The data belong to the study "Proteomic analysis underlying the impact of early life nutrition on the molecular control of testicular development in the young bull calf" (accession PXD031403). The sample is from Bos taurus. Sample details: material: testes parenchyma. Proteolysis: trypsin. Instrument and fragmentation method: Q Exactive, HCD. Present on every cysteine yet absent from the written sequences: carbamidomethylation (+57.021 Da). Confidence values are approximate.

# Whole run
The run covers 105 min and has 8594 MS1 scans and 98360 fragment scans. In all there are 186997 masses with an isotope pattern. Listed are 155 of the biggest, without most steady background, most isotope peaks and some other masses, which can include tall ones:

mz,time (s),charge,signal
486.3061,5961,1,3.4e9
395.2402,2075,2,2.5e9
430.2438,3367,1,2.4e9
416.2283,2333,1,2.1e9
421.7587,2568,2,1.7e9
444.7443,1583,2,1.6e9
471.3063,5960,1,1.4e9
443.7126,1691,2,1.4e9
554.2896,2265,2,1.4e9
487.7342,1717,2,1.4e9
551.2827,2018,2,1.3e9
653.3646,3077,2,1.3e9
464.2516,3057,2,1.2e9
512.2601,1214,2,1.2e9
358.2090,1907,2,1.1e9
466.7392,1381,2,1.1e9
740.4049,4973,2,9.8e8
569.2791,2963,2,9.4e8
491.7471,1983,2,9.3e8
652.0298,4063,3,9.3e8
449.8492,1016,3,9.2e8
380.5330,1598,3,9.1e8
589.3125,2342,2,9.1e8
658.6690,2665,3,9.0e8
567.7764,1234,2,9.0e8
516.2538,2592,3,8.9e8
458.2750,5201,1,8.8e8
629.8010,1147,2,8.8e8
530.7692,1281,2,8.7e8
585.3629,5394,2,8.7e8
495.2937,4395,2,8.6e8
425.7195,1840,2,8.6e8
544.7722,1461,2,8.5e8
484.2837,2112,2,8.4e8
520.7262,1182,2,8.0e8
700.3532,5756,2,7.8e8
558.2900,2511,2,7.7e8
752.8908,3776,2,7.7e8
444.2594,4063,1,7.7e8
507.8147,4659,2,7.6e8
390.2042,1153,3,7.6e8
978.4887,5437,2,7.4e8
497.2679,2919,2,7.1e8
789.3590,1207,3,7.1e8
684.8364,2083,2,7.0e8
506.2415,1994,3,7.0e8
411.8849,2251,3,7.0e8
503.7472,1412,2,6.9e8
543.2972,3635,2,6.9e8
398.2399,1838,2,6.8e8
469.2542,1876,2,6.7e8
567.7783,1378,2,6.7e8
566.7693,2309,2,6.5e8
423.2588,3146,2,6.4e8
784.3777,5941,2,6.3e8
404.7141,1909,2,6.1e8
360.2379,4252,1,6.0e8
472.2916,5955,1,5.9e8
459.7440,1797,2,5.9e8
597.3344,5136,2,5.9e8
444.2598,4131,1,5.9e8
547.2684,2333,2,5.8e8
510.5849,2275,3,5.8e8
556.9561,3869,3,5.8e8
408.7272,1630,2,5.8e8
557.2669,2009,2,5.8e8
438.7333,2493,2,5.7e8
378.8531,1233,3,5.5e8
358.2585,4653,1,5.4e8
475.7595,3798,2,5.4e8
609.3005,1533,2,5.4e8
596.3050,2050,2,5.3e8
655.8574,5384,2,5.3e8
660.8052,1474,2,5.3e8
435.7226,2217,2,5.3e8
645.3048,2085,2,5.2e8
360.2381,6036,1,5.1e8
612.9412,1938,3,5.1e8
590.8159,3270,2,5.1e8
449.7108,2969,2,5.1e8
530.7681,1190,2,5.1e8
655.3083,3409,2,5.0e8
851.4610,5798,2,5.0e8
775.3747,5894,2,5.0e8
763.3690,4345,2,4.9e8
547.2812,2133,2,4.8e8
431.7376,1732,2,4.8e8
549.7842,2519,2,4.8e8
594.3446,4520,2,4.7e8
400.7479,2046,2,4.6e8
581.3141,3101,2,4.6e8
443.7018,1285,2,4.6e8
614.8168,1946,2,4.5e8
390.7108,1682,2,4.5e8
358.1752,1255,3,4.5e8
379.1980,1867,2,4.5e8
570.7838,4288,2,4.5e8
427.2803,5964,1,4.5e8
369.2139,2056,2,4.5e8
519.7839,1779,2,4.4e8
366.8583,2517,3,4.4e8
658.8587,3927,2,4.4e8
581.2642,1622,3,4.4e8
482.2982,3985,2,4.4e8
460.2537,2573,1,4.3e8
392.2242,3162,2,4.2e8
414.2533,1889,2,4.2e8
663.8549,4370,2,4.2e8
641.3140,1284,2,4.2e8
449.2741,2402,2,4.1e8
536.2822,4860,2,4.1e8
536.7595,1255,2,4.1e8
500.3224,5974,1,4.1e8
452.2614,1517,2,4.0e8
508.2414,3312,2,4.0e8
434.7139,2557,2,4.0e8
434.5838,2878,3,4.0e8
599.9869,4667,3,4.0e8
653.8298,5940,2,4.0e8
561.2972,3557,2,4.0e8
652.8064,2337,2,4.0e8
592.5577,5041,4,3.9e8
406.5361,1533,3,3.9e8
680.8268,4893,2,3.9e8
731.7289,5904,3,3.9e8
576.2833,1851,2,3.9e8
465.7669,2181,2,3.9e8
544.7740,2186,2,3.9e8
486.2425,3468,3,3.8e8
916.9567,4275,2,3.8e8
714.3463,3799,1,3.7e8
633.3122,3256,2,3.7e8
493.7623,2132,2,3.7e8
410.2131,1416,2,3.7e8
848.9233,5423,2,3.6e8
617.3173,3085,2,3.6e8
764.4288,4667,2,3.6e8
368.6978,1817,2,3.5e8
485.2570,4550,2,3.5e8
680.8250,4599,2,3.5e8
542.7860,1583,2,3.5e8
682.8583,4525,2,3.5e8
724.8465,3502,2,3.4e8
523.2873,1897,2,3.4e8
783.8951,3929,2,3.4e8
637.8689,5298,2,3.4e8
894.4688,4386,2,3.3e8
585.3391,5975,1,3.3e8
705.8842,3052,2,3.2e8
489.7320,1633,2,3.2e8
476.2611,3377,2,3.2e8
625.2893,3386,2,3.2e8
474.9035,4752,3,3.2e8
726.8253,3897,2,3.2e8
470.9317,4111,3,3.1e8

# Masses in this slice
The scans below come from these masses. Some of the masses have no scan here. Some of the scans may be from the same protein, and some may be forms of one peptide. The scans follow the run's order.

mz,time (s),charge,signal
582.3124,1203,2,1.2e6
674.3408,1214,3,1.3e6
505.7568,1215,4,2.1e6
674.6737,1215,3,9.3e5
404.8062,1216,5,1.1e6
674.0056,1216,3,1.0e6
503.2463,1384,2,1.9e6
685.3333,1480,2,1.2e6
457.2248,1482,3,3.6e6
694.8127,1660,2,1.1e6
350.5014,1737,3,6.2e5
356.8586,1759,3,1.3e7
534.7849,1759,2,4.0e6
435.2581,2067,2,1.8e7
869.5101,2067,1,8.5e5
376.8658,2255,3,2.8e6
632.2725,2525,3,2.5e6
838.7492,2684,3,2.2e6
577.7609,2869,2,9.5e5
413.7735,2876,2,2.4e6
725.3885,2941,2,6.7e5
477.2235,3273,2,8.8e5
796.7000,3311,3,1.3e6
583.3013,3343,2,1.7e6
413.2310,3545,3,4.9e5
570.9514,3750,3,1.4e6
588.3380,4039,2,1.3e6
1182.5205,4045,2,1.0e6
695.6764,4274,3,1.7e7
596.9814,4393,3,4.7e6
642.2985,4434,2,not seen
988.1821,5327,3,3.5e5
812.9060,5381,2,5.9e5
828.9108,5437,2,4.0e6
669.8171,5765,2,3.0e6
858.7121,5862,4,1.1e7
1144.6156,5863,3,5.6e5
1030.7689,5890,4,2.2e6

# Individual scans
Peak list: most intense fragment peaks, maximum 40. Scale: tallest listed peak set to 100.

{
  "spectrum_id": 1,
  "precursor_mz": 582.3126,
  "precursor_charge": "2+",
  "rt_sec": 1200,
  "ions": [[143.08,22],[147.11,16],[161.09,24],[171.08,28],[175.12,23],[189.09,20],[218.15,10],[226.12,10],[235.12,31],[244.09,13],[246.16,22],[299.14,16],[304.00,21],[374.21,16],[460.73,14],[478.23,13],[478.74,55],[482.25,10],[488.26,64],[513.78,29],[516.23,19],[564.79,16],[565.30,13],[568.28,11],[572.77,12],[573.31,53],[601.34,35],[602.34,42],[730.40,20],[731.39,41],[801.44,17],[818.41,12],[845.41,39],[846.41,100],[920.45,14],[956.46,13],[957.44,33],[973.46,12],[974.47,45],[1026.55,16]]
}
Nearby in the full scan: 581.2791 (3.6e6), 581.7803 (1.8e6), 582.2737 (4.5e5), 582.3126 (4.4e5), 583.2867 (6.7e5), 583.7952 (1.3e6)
Best candidate: HPQALEAAQAK
ID confidence: very high, 99%
Source protein: Fatty acid synthase (FASN, Q71SP7)
Assigned peaks: 147.11 y1+, 218.15 y2+, 235.12 b2+, 513.78 y10++, 573.31 precursor-H2O++, 730.40 y7+, 801.44 y8+, 818.41 b8+, 1026.55 y10+
Probably co-isolated: STQDEINQAR (2+, m/z 581.28): 175.12 y1+, 189.09 b2+, 246.16 y2+, 374.21 y3+, 488.26 y4+, 601.34 y5+, 845.41 y7+, 973.46 y8+

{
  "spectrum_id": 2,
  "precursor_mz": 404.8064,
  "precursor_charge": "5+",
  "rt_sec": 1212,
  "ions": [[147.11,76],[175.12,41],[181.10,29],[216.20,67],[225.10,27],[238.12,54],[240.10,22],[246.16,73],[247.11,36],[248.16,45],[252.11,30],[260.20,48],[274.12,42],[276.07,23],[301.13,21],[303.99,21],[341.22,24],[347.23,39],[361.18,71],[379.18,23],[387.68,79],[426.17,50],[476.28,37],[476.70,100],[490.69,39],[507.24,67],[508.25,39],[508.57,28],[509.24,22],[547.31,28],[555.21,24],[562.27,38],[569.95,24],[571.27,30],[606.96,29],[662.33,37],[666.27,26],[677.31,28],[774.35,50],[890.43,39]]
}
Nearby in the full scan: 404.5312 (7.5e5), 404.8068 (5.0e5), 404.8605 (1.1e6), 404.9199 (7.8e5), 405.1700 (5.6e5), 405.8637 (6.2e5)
Best candidate: LAQALHEM[Oxidation]REQHDAQVK
ID confidence: high, 90%
Source protein: Lamin-B1 (LMNB1, A7YY47)
Assigned peaks: 147.11 y1+, 508.57 y12+++, 569.95 y14+++, 662.33 b11++

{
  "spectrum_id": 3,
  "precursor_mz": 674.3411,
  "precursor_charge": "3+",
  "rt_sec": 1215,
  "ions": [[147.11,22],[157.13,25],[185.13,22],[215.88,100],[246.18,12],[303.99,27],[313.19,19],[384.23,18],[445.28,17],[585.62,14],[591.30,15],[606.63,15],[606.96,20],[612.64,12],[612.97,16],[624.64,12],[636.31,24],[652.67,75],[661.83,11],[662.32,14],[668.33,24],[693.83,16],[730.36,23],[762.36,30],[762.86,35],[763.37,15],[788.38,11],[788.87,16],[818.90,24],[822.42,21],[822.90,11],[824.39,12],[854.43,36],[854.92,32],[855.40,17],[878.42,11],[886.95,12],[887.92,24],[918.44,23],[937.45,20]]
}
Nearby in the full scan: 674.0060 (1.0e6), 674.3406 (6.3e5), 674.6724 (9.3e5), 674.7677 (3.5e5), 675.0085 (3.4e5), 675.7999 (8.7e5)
Best candidate: LAQALHEM[Oxidation]REQHDAQVK selected as M+1
ID confidence: very high, 98%
Source protein: Lamin-B1 (LMNB1, A7YY47)
Assigned peaks: 147.11 y1+, 157.13 a2+, 185.13 b2+, 246.18 y2+, 313.19 b3+, 384.23 b4+, 445.28 y4+, 612.64 y15+++, 612.97 y15+++ M+1, 636.31 y16+++, 652.67 precursor-CH4SO+++, 662.32 b11++, 668.33 precursor-NH3+++, 693.83 y11++, 730.36 y12-CH4SO++, 762.36 y12++, 762.86 y12++ M+1, 788.38 b13++, 818.90 y13++, 822.42 y14-CH4SO++, 854.43 y14++, 887.92 b15++, 918.44 y15++, 937.45 b16++

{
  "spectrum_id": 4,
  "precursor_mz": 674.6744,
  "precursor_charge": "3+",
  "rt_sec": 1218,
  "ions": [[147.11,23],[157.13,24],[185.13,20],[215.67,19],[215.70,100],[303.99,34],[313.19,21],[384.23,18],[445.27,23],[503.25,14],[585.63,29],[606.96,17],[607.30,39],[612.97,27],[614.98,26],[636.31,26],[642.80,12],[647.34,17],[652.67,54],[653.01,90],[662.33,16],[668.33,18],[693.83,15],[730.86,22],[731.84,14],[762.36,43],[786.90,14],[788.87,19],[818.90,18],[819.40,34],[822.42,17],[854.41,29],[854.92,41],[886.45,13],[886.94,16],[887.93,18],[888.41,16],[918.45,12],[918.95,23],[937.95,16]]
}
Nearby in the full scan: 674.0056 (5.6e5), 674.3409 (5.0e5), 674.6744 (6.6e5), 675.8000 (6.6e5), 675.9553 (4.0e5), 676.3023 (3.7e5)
Best candidate: LAQALHEM[Oxidation]REQHDAQVK selected as M+2
ID confidence: very high, 99%
Source protein: Lamin-B1 (LMNB1, A7YY47)
Assigned peaks: 147.11 y1+, 157.13 a2+, 185.13 b2+, 313.19 b3+, 384.23 b4+, 445.27 y4+, 636.31 y16+++, 652.67 precursor-CH4SO+++, 653.01 precursor-CH4SO+++ M+1, 662.33 b11++, 668.33 precursor-NH3+++, 693.83 y11++, 730.86 b12++, 762.36 y12++, 786.90 y13-CH4SO++, 818.90 y13++, 819.40 y13++ M+1, 822.42 y14-CH4SO++, 854.41 y14++, 886.45 y15-CH4SO++, 887.93 b15++, 918.45 y15++, 918.95 y15++ M+1

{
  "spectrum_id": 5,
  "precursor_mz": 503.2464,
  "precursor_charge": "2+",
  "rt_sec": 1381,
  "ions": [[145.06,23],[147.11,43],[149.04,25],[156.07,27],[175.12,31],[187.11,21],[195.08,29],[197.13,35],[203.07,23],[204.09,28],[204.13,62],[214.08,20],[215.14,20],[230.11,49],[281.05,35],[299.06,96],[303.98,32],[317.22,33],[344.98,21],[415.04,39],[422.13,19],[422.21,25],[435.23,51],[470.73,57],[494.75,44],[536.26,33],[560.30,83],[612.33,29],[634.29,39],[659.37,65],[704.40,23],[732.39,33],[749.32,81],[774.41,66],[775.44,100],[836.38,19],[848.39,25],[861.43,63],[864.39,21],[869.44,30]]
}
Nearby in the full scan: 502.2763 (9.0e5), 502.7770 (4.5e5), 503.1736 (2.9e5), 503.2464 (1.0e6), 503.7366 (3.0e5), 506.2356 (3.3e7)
Best candidate: GSSDVDQLGK
ID confidence: very high, 99%
Source protein: Cyclin-dependent kinase 4 (CDK6, E1BC36)
Assigned peaks: 145.06 b2+, 147.11 y1+, 187.11 y2-NH3+, 204.13 y2+, 214.08 b3-H2O+, 317.22 y3+, 422.21 y8-H2O++, 560.30 y5+, 659.37 y6+, 774.41 y7+, 861.43 y8+

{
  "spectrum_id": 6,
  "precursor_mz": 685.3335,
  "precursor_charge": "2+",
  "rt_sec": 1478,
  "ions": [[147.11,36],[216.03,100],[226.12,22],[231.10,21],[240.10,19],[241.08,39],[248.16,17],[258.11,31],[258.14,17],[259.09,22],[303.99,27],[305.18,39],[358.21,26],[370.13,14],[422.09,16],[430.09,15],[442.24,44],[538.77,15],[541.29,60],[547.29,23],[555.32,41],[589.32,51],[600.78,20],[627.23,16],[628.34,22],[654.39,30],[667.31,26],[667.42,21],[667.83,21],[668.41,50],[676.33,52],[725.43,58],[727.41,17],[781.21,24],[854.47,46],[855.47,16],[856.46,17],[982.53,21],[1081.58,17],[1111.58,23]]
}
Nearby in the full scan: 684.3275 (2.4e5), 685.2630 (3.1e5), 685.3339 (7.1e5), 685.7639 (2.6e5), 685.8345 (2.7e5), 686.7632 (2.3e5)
Best candidate: EEEQEAVLHGTK
ID confidence: very high, 99%
Source protein: Fatty acid synthase (FASN, Q71SP7)
Assigned peaks: 147.11 y1+, 231.10 a2+, 240.10 int. EQ-H2O, 241.08 b2-H2O+, 248.16 y2+, 258.11 int. EQ, 259.09 b2+, 305.18 y3+, 370.13 b3-H2O+, 442.24 y4+, 547.29 y10-H2O++, 555.32 y5+, 627.23 b5-H2O+, 654.39 y6+, 676.33 precursor-H2O++, 725.43 y7+, 854.47 y8+, 982.53 y9+, 1111.58 y10+

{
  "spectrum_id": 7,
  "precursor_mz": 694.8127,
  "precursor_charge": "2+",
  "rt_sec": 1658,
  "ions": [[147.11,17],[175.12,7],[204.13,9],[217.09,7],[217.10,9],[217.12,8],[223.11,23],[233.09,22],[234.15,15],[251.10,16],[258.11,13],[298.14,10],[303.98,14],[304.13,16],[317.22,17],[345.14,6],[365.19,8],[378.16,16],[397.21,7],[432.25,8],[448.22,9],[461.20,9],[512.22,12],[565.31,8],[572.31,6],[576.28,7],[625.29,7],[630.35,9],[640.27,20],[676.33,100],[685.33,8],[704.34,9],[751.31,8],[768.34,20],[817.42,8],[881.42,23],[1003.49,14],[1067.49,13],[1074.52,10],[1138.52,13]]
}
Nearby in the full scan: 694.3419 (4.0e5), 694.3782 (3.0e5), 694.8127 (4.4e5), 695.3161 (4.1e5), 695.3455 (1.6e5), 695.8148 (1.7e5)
Best candidate: YSAGELQQM[Oxidation]M[Oxidation]AK
ID confidence: very high, 99%
Source protein: Carnitine O-palmitoyltransferase 2, mitochondrial (CPT2, Q2KJB7)
Assigned peaks: 147.11 y1+, 223.11 a2+, 233.09 b2-H2O+, 251.10 b2+, 258.11 int. AGE, 304.13 b3-H2O+, 345.14 int. SAGE, 365.19 y3+, 448.22 y4-CH4SO+, 512.22 y4+, 576.28 y5-CH4SO+, 704.34 y6-CH4SO+, 751.31 y6-NH3+, 768.34 y6+, 881.42 y7+, 1003.49 y9-CH4SO+, 1067.49 y9+, 1074.52 y10-CH4SO+, 1138.52 y10+

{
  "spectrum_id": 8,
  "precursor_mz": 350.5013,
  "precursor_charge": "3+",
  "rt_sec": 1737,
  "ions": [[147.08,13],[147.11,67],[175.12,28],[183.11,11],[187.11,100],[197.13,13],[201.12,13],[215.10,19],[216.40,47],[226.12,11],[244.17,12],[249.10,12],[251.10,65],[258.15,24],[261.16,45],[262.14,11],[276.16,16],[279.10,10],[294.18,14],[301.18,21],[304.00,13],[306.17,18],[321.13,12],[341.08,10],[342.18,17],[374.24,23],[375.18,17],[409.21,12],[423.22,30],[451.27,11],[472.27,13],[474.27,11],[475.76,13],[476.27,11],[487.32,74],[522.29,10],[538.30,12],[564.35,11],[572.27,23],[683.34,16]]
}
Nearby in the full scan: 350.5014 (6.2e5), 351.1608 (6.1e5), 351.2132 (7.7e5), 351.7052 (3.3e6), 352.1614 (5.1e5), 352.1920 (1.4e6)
Best candidate: SSDTHLFDK
ID confidence: high, 90%
Source protein: Myotubularin related protein 14 (MTMR14, A0AAA9T6E4)
Assigned peaks: 147.08 a2+, 147.11 y1+, 262.14 y2+, 409.21 y3+, 522.29 y4+

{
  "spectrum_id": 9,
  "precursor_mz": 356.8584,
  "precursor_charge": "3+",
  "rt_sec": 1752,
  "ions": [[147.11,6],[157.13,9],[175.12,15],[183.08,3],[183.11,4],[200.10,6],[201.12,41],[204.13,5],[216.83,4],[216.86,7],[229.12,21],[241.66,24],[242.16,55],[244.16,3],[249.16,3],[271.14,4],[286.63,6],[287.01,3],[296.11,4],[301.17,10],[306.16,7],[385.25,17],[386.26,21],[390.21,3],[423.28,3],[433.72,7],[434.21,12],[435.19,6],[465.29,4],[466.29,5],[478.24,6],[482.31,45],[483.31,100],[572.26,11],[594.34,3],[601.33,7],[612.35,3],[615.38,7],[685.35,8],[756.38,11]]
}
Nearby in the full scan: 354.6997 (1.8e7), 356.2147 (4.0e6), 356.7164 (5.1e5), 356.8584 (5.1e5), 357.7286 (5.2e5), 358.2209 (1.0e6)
Best candidate: LAQALHEMR
ID confidence: very high, 99%
Source protein: Lamin-B1 (LMNB1, A7YY47)
Assigned peaks: 157.13 a2+, 175.12 y1+, 286.63 y4++, 306.16 y2+, 433.72 y7-H2O++, 434.21 y7-NH3++, 478.24 y8++, 572.26 y4+, 685.35 y5+, 756.38 y6+

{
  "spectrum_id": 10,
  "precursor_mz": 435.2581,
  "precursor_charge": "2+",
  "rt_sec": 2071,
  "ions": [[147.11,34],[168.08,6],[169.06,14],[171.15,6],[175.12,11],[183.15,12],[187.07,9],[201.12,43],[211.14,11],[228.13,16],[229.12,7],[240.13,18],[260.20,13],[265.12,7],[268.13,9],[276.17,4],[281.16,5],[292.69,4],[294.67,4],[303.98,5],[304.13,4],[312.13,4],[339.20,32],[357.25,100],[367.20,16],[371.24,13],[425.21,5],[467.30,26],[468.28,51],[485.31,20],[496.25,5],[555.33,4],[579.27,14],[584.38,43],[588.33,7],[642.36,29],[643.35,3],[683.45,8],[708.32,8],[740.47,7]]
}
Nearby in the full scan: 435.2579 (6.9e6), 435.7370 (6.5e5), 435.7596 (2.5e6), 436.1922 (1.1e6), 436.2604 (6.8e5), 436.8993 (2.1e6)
Best candidate: EGVVQPLK
ID confidence: very high, 99%
Source protein: a variant or close relative of Fatty acid synthase (FASN, Q71SP7)
Assigned peaks: 147.11 y1+, 169.06 b2-H2O+, 183.15 int. PL-CO, 187.07 b2+, 211.14 int. PL, 228.13 int. VQ, 260.20 y2+, 268.13 b3-H2O+, 292.69 y5++, 339.20 int. QPL, 357.25 y3+, 367.20 b4-H2O+, 467.30 y4-H2O+, 468.28 y4-NH3+, 485.31 y4+, 584.38 y5+, 683.45 y6+, 740.47 y7+

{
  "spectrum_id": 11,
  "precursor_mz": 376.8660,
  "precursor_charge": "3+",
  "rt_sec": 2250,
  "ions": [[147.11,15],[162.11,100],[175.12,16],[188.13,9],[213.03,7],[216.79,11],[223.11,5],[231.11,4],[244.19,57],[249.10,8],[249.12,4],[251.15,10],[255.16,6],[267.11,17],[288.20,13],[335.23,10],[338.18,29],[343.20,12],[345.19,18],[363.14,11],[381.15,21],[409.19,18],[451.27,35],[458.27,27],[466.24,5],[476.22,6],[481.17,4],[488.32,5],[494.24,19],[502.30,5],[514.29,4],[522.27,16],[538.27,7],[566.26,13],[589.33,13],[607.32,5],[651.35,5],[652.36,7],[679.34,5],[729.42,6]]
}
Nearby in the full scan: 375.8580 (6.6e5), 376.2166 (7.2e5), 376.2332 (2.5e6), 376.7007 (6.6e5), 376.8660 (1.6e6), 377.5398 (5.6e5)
Best candidate: EHNLLLSM[Oxidation]R
ID confidence: very high, 99%
Source protein: Fatty acid synthase (FASN, Q71SP7)
Assigned peaks: 175.12 y1+, 249.10 b2-H2O+, 267.11 b2+, 345.19 y3-CH4SO+, 363.14 b3-H2O+, 381.15 b3+, 409.19 y3+, 458.27 y4-CH4SO+, 466.24 a4+, 494.24 b4+, 522.27 y4+, 607.32 b5+

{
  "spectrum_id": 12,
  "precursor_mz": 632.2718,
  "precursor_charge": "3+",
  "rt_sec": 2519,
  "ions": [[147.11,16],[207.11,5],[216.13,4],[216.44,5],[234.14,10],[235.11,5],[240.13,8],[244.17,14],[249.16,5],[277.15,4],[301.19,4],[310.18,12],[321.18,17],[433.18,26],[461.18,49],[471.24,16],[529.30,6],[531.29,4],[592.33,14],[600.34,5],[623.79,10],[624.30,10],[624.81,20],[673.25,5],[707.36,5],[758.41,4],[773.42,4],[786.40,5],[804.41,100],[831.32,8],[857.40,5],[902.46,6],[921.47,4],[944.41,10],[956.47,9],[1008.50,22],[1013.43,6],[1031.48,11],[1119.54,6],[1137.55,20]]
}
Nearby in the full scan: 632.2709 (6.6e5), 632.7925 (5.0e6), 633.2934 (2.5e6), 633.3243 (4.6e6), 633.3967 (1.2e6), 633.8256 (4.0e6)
Best candidate: YGDGEFTVQSTTGHCVH
ID confidence: low, 40%
Source protein: Heterogeneous nuclear ribonucleoprotein F (HNRNPF, Q5E9J1), if the peptide is right
Assigned peaks: no ion series assigned

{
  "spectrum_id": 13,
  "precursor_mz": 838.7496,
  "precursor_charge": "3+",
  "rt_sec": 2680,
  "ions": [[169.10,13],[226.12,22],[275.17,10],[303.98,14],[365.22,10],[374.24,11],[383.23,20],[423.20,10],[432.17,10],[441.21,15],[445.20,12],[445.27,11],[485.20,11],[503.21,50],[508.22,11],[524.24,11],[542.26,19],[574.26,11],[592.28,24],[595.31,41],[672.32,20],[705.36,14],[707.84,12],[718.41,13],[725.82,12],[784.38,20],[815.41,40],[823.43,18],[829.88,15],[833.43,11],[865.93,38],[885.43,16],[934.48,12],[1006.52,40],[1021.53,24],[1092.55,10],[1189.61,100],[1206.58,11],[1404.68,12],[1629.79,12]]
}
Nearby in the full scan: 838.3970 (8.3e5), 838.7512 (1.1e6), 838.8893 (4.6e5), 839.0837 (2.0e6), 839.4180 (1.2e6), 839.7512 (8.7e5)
Best candidate: DSTQAPAITPQSQPASTDSSVAVQK
ID confidence: very high, 99%
Source protein: Carnitine O-palmitoyltransferase 2, mitochondrial (CPT2, Q2KJB7)
Assigned peaks: 169.10 int. AP, 226.12 int. PQ, 275.17 y2+, 374.24 y3+, 383.23 int. PAIT, 432.17 b4+, 441.21 int. PQSQ, 445.27 y4+, 485.20 b5-H2O+, 503.21 b5+, 595.31 y12++, 718.41 y7+, 784.38 b8+, 815.41 y16++, 833.43 y8+, 865.93 y17++, 885.43 b9+, 934.48 y9+, 1006.52 y20++, 1021.53 y10+, 1092.55 y11+, 1189.61 y12+, 1404.68 y14+, 1629.79 y16+

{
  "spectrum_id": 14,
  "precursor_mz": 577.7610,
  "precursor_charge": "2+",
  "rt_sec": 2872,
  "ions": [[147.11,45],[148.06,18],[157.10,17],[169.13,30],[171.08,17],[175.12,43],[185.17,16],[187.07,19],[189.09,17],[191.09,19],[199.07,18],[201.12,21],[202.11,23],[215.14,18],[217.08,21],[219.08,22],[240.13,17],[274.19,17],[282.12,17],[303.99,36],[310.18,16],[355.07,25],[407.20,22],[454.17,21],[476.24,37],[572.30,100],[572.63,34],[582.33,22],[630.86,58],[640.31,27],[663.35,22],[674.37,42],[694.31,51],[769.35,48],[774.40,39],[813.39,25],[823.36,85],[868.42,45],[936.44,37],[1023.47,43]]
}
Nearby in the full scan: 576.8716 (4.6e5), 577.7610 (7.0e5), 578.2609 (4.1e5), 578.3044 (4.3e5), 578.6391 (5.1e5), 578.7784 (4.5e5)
Best candidate: MSIEEENFR
ID confidence: very high, 99%
Source protein: Zinc finger CCCH domain-containing protein 14 (ZC3H14, Q3ZC82)
Assigned peaks: 175.12 y1+, 191.09 a2+, 219.08 b2+, 694.31 y5+, 823.36 y6+, 936.44 y7+, 1023.47 y8+

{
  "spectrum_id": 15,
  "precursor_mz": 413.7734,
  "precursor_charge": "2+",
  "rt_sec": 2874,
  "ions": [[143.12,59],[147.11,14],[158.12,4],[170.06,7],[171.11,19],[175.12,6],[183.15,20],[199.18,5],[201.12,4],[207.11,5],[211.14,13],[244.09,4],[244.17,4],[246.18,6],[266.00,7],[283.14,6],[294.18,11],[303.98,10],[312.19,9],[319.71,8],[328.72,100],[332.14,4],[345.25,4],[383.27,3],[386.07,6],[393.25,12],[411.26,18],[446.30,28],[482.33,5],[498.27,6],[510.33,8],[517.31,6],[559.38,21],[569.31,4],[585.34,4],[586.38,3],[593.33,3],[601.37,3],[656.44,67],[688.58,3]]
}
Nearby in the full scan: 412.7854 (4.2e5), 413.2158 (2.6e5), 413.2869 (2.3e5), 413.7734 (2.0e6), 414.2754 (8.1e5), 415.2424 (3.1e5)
Best candidate: AVPLTVVK
ID confidence: very high, 99%
Source protein: Target of EGR1 protein 1 (TOE1, Q17QN2)
Assigned peaks: 143.12 a2+, 147.11 y1+, 171.11 b2+, 183.15 int. PL-CO, 201.12 int. TV, 211.14 int. PL, 246.18 y2+, 294.18 int. PLT-H2O, 312.19 int. PLT, 319.71 y6-H2O++, 328.72 y6++, 345.25 y3+, 411.26 int. VPLT, 446.30 y4+, 510.33 int. PLTVV, 559.38 y5+, 656.44 y6+

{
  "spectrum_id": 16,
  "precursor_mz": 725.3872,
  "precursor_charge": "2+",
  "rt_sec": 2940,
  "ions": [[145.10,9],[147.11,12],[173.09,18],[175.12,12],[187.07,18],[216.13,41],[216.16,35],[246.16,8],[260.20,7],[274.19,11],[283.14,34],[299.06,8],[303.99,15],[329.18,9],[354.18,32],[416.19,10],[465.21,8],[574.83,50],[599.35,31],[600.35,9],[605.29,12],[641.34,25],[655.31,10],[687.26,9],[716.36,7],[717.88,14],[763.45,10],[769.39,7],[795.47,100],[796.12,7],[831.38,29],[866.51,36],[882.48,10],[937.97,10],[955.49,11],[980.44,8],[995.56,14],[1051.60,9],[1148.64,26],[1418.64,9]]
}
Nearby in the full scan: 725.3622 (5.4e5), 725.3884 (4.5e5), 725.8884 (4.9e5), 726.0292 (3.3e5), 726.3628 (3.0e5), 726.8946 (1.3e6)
Best candidate: TAEPGQAPVPVEVR
ID confidence: very high, 99%
Source protein: Leucine-rich repeat-containing protein 14 (LRRC14, A5PJJ5)
Assigned peaks: 145.10 a2+, 173.09 b2+, 175.12 y1+, 274.19 y2+, 283.14 int. PGQ, 354.18 int. PGQA, 574.83 y11++, 599.35 y5+, 655.31 b7+, 795.47 y7+, 866.51 y8+, 1051.60 y10+, 1148.64 y11+

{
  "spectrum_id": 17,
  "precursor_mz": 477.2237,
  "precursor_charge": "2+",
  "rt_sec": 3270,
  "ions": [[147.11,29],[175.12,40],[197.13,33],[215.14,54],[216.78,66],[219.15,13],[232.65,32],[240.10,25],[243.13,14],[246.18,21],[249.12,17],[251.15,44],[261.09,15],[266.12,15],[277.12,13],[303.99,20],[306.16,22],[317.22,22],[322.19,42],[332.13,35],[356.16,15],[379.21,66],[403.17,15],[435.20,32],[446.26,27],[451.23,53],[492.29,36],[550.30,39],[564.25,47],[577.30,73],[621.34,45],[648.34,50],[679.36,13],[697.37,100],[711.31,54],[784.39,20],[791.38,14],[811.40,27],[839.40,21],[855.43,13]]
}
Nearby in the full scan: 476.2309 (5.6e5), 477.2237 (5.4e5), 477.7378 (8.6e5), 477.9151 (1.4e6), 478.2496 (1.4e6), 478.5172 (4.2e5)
Best candidate: ELFEEMR
ID confidence: very high, 99%
Source protein: Galactosylgalactosylxylosylprotein 3-beta-glucuronosyltransferase (b3gat3, Q863K8)
Assigned peaks: 175.12 y1+, 215.14 a2+, 243.13 b2+, 306.16 y2+, 356.16 y5++, 435.20 y3+, 564.25 y4+, 711.31 y5+
Probably co-isolated: IHQIEYAMEAVK (3+, m/z 477.92): 147.11 y1+, 246.18 y2+, 251.15 b2+, 317.22 y3+, 379.21 b3+, 446.26 y4+, 492.29 b4+, 577.30 y5+, 621.34 b5+, 648.34 y6+, 784.39 b6+, 811.40 y7+

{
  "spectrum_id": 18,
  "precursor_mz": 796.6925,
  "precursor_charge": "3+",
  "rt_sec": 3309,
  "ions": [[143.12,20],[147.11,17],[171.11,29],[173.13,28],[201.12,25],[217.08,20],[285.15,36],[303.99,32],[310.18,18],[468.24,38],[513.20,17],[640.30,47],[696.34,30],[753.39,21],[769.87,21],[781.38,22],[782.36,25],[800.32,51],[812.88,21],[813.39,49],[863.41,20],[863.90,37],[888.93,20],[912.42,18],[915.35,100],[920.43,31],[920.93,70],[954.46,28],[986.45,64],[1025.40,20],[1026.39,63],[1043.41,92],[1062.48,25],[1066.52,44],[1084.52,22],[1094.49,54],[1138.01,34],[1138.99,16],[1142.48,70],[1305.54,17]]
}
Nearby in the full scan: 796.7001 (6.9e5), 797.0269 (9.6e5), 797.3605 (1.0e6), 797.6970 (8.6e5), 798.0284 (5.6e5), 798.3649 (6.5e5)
Best candidate: LSSEMNTSTVN[Deamidated]SAREELM[Oxidation]ESR
ID confidence: moderate, 70%
Source protein: Lamin-B1 (LMNB1, A7YY47), if the peptide is right
Assigned peaks: 173.13 a2+, 201.12 b2+, 769.87 y13++, 781.38 y14-CH4SO++, 813.39 y14++, 863.90 y15++, 888.93 y16-CH4SO++, 912.42 y16-NH3++, 920.93 y16++, 986.45 y17++, 1094.49 y19++, 1138.01 y20++

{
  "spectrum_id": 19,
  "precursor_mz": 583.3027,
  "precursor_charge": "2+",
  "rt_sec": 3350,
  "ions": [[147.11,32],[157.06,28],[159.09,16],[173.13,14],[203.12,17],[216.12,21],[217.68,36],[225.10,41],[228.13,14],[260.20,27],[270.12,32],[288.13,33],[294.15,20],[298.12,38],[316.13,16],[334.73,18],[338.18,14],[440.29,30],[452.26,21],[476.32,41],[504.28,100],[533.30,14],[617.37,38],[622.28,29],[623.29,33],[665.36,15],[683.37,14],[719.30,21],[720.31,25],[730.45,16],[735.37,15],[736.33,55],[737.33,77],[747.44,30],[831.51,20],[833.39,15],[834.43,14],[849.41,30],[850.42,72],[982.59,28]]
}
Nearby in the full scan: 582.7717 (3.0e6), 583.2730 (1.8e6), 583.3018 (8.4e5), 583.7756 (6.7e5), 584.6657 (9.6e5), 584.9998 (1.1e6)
Best candidate: SSCTIIPLM[Oxidation]K
ID confidence: very high, 99%
Source protein: Fatty acid synthase (FASN, Q71SP7)
Assigned peaks: 147.11 y1+, 157.06 b2-H2O+, 294.15 y2+, 440.29 y4-CH4SO+, 504.28 y4+, 617.37 y5+, 730.45 y6+, 831.51 y7+

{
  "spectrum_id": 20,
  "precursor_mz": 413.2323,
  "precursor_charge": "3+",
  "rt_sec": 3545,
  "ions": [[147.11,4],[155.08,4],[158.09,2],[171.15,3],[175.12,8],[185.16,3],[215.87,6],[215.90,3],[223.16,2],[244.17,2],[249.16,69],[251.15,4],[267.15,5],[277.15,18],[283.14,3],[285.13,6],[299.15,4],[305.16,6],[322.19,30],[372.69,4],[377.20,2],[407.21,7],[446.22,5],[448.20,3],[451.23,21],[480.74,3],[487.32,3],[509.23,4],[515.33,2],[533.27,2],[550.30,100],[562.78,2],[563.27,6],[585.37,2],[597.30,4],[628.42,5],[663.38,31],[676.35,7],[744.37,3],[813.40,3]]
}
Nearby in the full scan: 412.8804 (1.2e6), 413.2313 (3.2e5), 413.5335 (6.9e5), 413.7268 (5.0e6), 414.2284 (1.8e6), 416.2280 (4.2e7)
Best candidate: LHEEIENLIK
ID confidence: high, 90%
Source protein: Telomeric repeat-binding factor (TERF1, Q3MHY0)
Assigned peaks: 147.11 y1+, 223.16 a2+, 244.17 y4++, 251.15 b2+, 480.74 b8-H2O++, 487.32 y4+, 509.23 b4+

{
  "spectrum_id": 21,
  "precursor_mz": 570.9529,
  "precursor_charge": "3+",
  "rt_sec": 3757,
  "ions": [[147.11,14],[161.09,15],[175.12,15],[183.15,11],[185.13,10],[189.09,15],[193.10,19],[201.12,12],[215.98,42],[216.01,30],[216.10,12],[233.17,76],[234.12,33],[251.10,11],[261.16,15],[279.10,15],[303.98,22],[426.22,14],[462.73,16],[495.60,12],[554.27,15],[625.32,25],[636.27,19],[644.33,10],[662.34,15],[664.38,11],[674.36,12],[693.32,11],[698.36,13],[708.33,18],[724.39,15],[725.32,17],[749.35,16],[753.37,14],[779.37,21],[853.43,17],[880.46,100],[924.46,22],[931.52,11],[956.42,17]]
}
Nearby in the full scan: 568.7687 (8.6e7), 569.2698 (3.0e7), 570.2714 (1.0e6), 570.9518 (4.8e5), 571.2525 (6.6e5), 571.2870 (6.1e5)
Best candidate: TSQEDLLAEVAQGHGR
ID confidence: very high, 99%
Source protein: Zinc finger CCCH domain-containing protein 14 (ZC3H14, Q3ZC82)
Assigned peaks: 161.09 a2+, 175.12 y1+, 189.09 b2+, 426.22 y4+, 462.73 y9++, 554.27 y5+, 625.32 y6+, 724.39 y7+, 753.37 y14-NH3++, 853.43 y8+, 924.46 y9+

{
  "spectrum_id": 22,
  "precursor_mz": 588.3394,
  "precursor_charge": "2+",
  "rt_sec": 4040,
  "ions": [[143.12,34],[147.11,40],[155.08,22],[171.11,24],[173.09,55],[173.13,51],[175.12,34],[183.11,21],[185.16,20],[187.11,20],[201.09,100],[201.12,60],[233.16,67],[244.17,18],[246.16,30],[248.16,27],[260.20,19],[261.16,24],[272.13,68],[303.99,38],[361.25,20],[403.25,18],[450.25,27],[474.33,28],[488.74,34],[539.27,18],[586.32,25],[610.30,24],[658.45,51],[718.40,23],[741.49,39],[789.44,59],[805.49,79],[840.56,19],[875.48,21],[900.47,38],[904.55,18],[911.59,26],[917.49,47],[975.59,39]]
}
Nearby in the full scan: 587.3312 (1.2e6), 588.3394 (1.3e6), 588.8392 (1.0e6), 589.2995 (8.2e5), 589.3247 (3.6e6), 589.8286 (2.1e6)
Best candidate: AEAVM[Oxidation]AILLTK
ID confidence: very high, 99%
Source protein: a variant or close relative of Fatty acid synthase (FASN, Q71SP7)
Assigned peaks: 147.11 y1+, 173.09 a2+, 201.09 b2+, 248.16 y2+, 272.13 b3+, 361.25 y3+, 403.25 y7++, 474.33 y4+, 658.45 y6+, 741.49 y7-CH4SO+, 805.49 y7+, 840.56 y8-CH4SO+, 904.55 y8+, 911.59 y9-CH4SO+, 975.59 y9+

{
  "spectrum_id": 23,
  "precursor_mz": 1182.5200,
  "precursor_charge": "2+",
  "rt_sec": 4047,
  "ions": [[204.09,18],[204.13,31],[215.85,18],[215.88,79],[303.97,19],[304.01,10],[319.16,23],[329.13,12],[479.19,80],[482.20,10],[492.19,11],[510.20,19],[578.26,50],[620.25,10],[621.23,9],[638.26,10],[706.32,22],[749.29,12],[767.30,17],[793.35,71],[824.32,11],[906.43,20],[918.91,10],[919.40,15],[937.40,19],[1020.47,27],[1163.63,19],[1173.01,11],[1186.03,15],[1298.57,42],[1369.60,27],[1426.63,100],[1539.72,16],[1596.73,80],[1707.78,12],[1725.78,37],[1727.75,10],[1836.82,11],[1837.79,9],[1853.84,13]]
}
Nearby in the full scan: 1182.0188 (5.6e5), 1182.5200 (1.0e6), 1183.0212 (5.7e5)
Best candidate: MGSAYQEGLGADYNLSQVCDGK selected as M+1
ID confidence: very high, 98%
Source protein: Fatty acid synthase (FASN, Q71SP7)
Assigned peaks: 204.13 y2+, 319.16 y3+, 329.13 b4-H2O+, 479.19 y4+, 482.20 a5+, 492.19 b5-H2O+, 510.20 b5+, 578.26 y5+, 620.25 b6-H2O+, 621.23 b6-NH3+, 638.26 b6+, 706.32 y6+, 749.29 b7-H2O+, 767.30 b7+, 793.35 y7+, 824.32 b8+, 906.43 y8+, 918.91 y17-NH3++, 919.40 b9-H2O+, 937.40 b9+, 1020.47 y9+, 1173.01 precursor-H2O++, 1298.57 y11+, 1369.60 y12+, 1426.63 y13+, 1539.72 y14+, 1596.73 y15+, 1707.78 y16-H2O+, 1725.78 y16+, 1836.82 y17-NH3+, 1853.84 y17+

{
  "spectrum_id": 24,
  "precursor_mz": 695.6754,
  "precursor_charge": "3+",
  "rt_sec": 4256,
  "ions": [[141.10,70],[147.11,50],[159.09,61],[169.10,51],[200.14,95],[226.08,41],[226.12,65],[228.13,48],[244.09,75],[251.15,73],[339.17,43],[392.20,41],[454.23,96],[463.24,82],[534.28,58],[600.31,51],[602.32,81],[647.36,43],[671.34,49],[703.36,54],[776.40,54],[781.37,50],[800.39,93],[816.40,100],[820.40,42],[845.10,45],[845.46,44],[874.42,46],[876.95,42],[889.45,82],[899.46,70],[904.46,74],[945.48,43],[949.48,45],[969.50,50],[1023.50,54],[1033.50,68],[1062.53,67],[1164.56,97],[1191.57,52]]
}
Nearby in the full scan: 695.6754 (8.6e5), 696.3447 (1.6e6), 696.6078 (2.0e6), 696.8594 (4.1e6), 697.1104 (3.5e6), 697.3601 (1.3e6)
Best candidate: PAGLDPETLEYVEAHGTGTK
ID confidence: very high, 99%
Source protein: Fatty acid synthase (FASN, Q71SP7)
Assigned peaks: 141.10 a2+, 147.11 y1+, 169.10 b2+, 226.12 b3+, 454.23 b5+, 600.31 y6+, 671.34 y7+, 703.36 y13++, 781.37 b8+, 800.39 y8+, 816.40 y15++, 899.46 y9+, 1023.50 b10+, 1062.53 y10+, 1191.57 y11+

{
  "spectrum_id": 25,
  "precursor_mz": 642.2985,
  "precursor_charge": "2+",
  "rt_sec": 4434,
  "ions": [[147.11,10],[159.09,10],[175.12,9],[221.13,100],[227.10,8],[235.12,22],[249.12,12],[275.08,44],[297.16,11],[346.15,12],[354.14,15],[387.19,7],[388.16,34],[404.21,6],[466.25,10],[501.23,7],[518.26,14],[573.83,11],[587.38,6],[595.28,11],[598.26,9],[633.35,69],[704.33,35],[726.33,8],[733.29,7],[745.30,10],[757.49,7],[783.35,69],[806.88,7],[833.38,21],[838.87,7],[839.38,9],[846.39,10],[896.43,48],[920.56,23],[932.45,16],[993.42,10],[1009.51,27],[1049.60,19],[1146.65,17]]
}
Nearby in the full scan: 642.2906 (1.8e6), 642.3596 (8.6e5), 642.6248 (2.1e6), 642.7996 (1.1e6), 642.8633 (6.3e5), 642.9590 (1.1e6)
Best candidate: NCLLGMEFSGR
ID confidence: very high, 99%
Source protein: Fatty acid synthase (FASN, Q71SP7)
Assigned peaks: 175.12 y1+, 275.08 b2+, 388.16 b3+, 466.25 y4+, 595.28 y5+, 726.33 y6+, 783.35 y7+, 896.43 y8+, 1009.51 y9+
Probably co-isolated: TFTDHM[Oxidation]LMVEWNQEK (3+, m/z 642.29): 147.11 y1+, 249.12 b2+, 404.21 y3+, 518.26 y4+, 704.33 y5+, 833.38 y6+, 932.45 y7+, 993.42 b8+

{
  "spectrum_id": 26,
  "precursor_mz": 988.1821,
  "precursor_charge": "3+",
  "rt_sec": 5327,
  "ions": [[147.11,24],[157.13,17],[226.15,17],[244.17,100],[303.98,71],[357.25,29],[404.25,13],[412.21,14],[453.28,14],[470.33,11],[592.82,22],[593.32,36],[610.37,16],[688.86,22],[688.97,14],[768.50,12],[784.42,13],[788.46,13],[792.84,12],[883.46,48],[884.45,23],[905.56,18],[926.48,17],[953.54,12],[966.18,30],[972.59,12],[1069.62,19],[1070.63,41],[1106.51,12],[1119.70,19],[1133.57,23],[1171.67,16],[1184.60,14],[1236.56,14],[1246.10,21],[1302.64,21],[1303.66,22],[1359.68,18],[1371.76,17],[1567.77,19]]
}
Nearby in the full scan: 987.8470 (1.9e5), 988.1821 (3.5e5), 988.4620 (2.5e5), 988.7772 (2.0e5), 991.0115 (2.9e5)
Best candidate: ALDQNM[Oxidation]EHTPVVFEDVTLHQAVILPK selected as M+2
ID confidence: moderate, 75%
Could also be: ALDQNMEHTP[Oxidation]VVFEDVTLHQAVILPK selected as M+2, very low, 15%
Source protein: Fatty acid synthase (FASN, Q71SP7)
Assigned peaks for the leading candidate: 147.11 y1+, 157.13 a2+, 226.15 y2-H2O+, 244.17 y2+, 357.25 y3+, 453.28 y8++, 470.33 y4+, 768.50 y7+, 905.56 y8+, 966.18 precursor-CH4SO+++, 1119.70 y10+, 1246.10 b22++, 1302.64 b23++

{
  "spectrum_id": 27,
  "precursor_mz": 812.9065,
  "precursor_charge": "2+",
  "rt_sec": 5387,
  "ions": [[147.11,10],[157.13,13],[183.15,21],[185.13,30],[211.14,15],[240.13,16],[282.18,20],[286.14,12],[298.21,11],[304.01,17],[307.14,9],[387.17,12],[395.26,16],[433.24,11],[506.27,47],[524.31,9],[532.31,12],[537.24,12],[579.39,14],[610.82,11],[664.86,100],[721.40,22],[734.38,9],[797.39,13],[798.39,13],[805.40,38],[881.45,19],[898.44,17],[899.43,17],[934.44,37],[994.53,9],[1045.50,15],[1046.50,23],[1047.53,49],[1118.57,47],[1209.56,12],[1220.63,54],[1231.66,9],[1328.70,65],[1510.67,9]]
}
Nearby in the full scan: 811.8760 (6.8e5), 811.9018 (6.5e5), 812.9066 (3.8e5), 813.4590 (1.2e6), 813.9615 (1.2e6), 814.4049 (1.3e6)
Best candidate: GISM[Oxidation]PELFLDPAYR
ID confidence: high, 90%
Source protein: Carnitine O-palmitoyltransferase 2, mitochondrial (CPT2, Q2KJB7)
Assigned peaks: 240.13 b3-H2O+, 387.17 b4-H2O+, 506.27 y4+, 610.82 y10++, 734.38 y6+, 881.45 y7+, 994.53 y8+, 1220.63 y10+
Probably co-isolated: ALLPLALEGTDVGQTK (2+, m/z 813.46): 147.11 y1+, 185.13 b2+, 298.21 b3+, 395.26 b4+, 433.24 y4+, 532.31 y5+, 579.39 b6+, 805.40 y8+, 934.44 y9+, 1047.53 y10+, 1118.57 y11+, 1231.66 y12+, 1328.70 y13+

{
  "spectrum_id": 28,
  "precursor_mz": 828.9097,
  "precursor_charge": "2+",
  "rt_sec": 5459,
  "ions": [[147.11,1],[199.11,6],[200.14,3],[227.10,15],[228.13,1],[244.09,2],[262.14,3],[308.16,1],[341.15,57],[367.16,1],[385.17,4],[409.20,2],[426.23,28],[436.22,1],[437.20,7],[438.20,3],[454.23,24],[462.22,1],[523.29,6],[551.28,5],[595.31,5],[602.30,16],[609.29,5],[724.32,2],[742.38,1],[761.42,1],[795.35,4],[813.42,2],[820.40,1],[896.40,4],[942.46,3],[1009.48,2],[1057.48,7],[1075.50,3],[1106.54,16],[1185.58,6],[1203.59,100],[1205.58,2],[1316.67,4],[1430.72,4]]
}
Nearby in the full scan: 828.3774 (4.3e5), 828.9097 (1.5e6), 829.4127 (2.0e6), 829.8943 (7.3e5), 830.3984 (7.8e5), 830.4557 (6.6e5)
Best candidate: EPQPVEEEKSISER
ID confidence: low, 55%
Source protein: Small integral membrane protein 12 (SMIM12, A5PJ82), if the peptide is right
Assigned peaks: 199.11 a2+, 227.10 b2+, 523.29 a5+, 551.28 b5+, 820.40 precursor-NH3++, 1106.54 y9+, 1205.58 y10+, 1430.72 y12+

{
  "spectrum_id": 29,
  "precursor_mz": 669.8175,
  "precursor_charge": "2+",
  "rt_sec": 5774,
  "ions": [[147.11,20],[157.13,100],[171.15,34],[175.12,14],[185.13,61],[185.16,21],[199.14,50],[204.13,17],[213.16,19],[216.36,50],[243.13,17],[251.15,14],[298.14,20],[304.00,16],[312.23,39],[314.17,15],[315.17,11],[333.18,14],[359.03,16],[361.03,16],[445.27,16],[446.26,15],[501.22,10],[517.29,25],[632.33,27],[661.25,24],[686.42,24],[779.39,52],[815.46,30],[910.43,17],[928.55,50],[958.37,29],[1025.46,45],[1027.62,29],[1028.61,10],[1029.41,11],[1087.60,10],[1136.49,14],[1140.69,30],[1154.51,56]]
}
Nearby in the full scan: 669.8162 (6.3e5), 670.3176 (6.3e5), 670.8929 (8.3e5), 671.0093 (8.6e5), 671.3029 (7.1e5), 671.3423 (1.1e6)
Best candidate: ALEDMFDALEGK
ID confidence: very high, 99%
Source protein: Carnitine O-palmitoyltransferase 2, mitochondrial (CPT2, Q2KJB7)
Assigned peaks: 147.11 y1+, 157.13 a2+, 185.13 b2+, 204.13 y2+, 243.13 int. LE, 314.17 b3+, 315.17 y3-H2O+, 333.18 y3+, 446.26 y4+, 517.29 y5+, 632.33 y6+, 779.39 y7+, 910.43 y8+, 1025.46 y9+, 1136.49 y10-H2O+, 1154.51 y10+
Probably co-isolated: VVLVLELQGLQK (2+, m/z 669.92): 199.14 b2+, 312.23 b3+, 445.27 y4+, 686.42 y6+, 815.46 y7+, 928.55 y8+, 1027.62 y9+, 1140.69 y10+

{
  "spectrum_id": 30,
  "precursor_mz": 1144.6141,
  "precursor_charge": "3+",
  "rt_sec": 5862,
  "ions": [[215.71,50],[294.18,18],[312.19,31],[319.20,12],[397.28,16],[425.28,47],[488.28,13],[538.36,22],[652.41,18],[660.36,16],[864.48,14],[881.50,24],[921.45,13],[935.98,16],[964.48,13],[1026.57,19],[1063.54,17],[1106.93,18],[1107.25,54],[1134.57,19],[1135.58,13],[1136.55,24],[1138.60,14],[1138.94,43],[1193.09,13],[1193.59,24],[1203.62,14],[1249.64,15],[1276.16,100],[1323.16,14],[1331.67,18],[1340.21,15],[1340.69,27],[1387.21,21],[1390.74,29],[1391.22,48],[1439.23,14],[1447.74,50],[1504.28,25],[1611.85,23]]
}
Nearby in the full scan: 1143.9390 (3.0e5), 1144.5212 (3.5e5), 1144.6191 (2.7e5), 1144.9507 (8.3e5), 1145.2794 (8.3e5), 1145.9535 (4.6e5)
Best candidate: IPTLLNTQPLLELDYTATDRHPQALEAAQAK
ID confidence: high, 90%
Source protein: Fatty acid synthase (FASN, Q71SP7)
Assigned peaks: 294.18 b3-H2O+, 312.19 b3+, 397.28 a4+, 425.28 b4+, 488.28 y5+, 538.36 b5+, 652.41 b6+, 660.36 y12++, 864.48 b8-NH3+, 881.50 b8+, 935.98 y17++, 1138.60 precursor-H2O+++, 1138.94 precursor-NH3+++, 1276.16 y23++, 1331.67 y24-NH3++, 1439.23 y26-NH3++, 1447.74 y26++, 1504.28 y27++

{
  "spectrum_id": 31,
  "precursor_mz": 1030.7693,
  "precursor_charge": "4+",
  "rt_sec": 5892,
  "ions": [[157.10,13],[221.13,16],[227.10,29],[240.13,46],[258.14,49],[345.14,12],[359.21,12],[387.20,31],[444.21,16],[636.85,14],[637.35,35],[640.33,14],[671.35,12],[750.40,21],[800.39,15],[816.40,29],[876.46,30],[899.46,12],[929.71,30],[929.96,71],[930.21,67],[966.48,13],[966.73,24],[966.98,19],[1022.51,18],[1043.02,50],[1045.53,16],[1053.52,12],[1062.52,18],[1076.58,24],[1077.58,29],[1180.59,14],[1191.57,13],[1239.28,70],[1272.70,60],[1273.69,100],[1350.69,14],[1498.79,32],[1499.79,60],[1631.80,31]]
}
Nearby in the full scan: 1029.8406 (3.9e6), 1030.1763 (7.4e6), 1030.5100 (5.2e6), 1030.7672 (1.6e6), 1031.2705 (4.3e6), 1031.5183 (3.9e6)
Relative to scan 24, this peptide measures about 2035.04 Da heavier. Shared peaks include that scan's y7+, y8+, y9+, y10+, y11+ and y15++.
Best candidate: GVTFPSGEAQEQLISSLYKPAGLDPETLEYVEAHGTGTK
ID confidence: high, 90%
Source protein: Fatty acid synthase (FASN, Q71SP7)
Assigned peaks: 157.10 b2+, 240.13 b3-H2O+, 258.14 b3+, 345.14 int. SGEA, 387.20 b4-H2O+, 671.35 y7+, 800.39 y8+, 816.40 y15++, 899.46 y9+, 966.48 y36++++, 966.73 y36++++ M+1, 966.98 y36++++ M+2, 1043.02 y20++, 1062.52 y10+, 1191.57 y11+, 1239.28 y35+++, 1631.80 b16+
Probably co-isolated: SSSTVTLGCLVSSYM[Oxidation]PEPVTVTWNSGALK (3+, m/z 1029.84): 876.46 y8+, 1076.58 y10+, 1272.70 y12+, 1498.79 y14+

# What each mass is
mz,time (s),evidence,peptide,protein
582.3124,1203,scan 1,HPQALEAAQAK,FASN
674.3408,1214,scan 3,LAQALHEM[Oxidation]REQHDAQVK selected as M+1,LMNB1
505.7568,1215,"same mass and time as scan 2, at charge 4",LAQALHEM[Oxidation]REQHDAQVK,LMNB1
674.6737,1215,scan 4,LAQALHEM[Oxidation]REQHDAQVK selected as M+2,LMNB1
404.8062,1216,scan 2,LAQALHEM[Oxidation]REQHDAQVK,LMNB1
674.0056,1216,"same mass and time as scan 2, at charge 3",LAQALHEM[Oxidation]REQHDAQVK,LMNB1
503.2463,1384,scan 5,GSSDVDQLGK,CDK6
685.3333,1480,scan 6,EEEQEAVLHGTK,FASN
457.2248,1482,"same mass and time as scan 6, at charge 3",EEEQEAVLHGTK,FASN
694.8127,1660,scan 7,YSAGELQQM[Oxidation]M[Oxidation]AK,CPT2
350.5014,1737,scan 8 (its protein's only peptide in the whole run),SSDTHLFDK,MTMR14 (rests on one peptide)
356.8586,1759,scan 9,LAQALHEMR,LMNB1
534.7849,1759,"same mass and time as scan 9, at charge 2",LAQALHEMR,LMNB1
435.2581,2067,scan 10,EGVVQPLK,a variant or close relative of FASN
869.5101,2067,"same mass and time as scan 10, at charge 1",EGVVQPLK,a variant or close relative of FASN
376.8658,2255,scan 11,EHNLLLSM[Oxidation]R,FASN
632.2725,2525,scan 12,YGDGEFTVQSTTGHCVH (only a guess),"HNRNPF, if the peptide is right"
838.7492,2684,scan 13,DSTQAPAITPQSQPASTDSSVAVQK,CPT2
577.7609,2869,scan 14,MSIEEENFR,ZC3H14
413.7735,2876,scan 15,AVPLTVVK,TOE1
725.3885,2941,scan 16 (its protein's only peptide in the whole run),TAEPGQAPVPVEVR,LRRC14 (rests on one peptide)
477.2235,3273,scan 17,ELFEEMR,b3gat3
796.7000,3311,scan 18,LSSEMNTSTVN[Deamidated]SAREELM[Oxidation]ESR (uncertain),"LMNB1, if the peptide is right"
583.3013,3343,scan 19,SSCTIIPLM[Oxidation]K,FASN
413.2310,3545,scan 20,LHEEIENLIK,TERF1
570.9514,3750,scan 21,TSQEDLLAEVAQGHGR,ZC3H14
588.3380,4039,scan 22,AEAVM[Oxidation]AILLTK,a variant or close relative of FASN
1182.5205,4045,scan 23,MGSAYQEGLGADYNLSQVCDGK selected as M+1,FASN
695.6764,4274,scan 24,PAGLDPETLEYVEAHGTGTK,FASN
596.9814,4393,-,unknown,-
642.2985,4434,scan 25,NCLLGMEFSGR,FASN
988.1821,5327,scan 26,ALDQNM[Oxidation]EHTPVVFEDVTLHQAVILPK selected as M+2 (site uncertain),FASN
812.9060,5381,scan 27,GISM[Oxidation]PELFLDPAYR,CPT2
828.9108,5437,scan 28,EPQPVEEEKSISER (uncertain),"SMIM12, if the peptide is right"
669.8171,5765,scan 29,ALEDMFDALEGK,CPT2
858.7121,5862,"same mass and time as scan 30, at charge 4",IPTLLNTQPLLELDYTATDRHPQALEAAQAK,FASN
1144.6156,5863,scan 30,IPTLLNTQPLLELDYTATDRHPQALEAAQAK,FASN
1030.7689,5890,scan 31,GVTFPSGEAQEQLISSLYKPAGLDPETLEYVEAHGTGTK,FASN

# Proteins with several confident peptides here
- Scans 1, 6, 10, 11, 19, 22, 23, 24, 25, 26, 30 and 31: 12 peptides of Fatty acid synthase (FASN, Q71SP7) or of its close relatives.
- Scans 2, 3, 4 and 9: 2 peptides of Lamin-B1 (LMNB1, A7YY47). These scans cover residues 242-258 of its 586 residues. Scan 18 may belong here too.
- Scans 7, 13, 27 and 29: 4 peptides of Carnitine O-palmitoyltransferase 2, mitochondrial (CPT2, Q2KJB7). These scans cover residues 390-414, 523-534, 567-580 and 643-654 of its 658 residues.
- Scans 14 and 21: 2 peptides of Zinc finger CCCH domain-containing protein 14 (ZC3H14, Q3ZC82). These scans cover residues 284-292 and 389-404 of its 735 residues.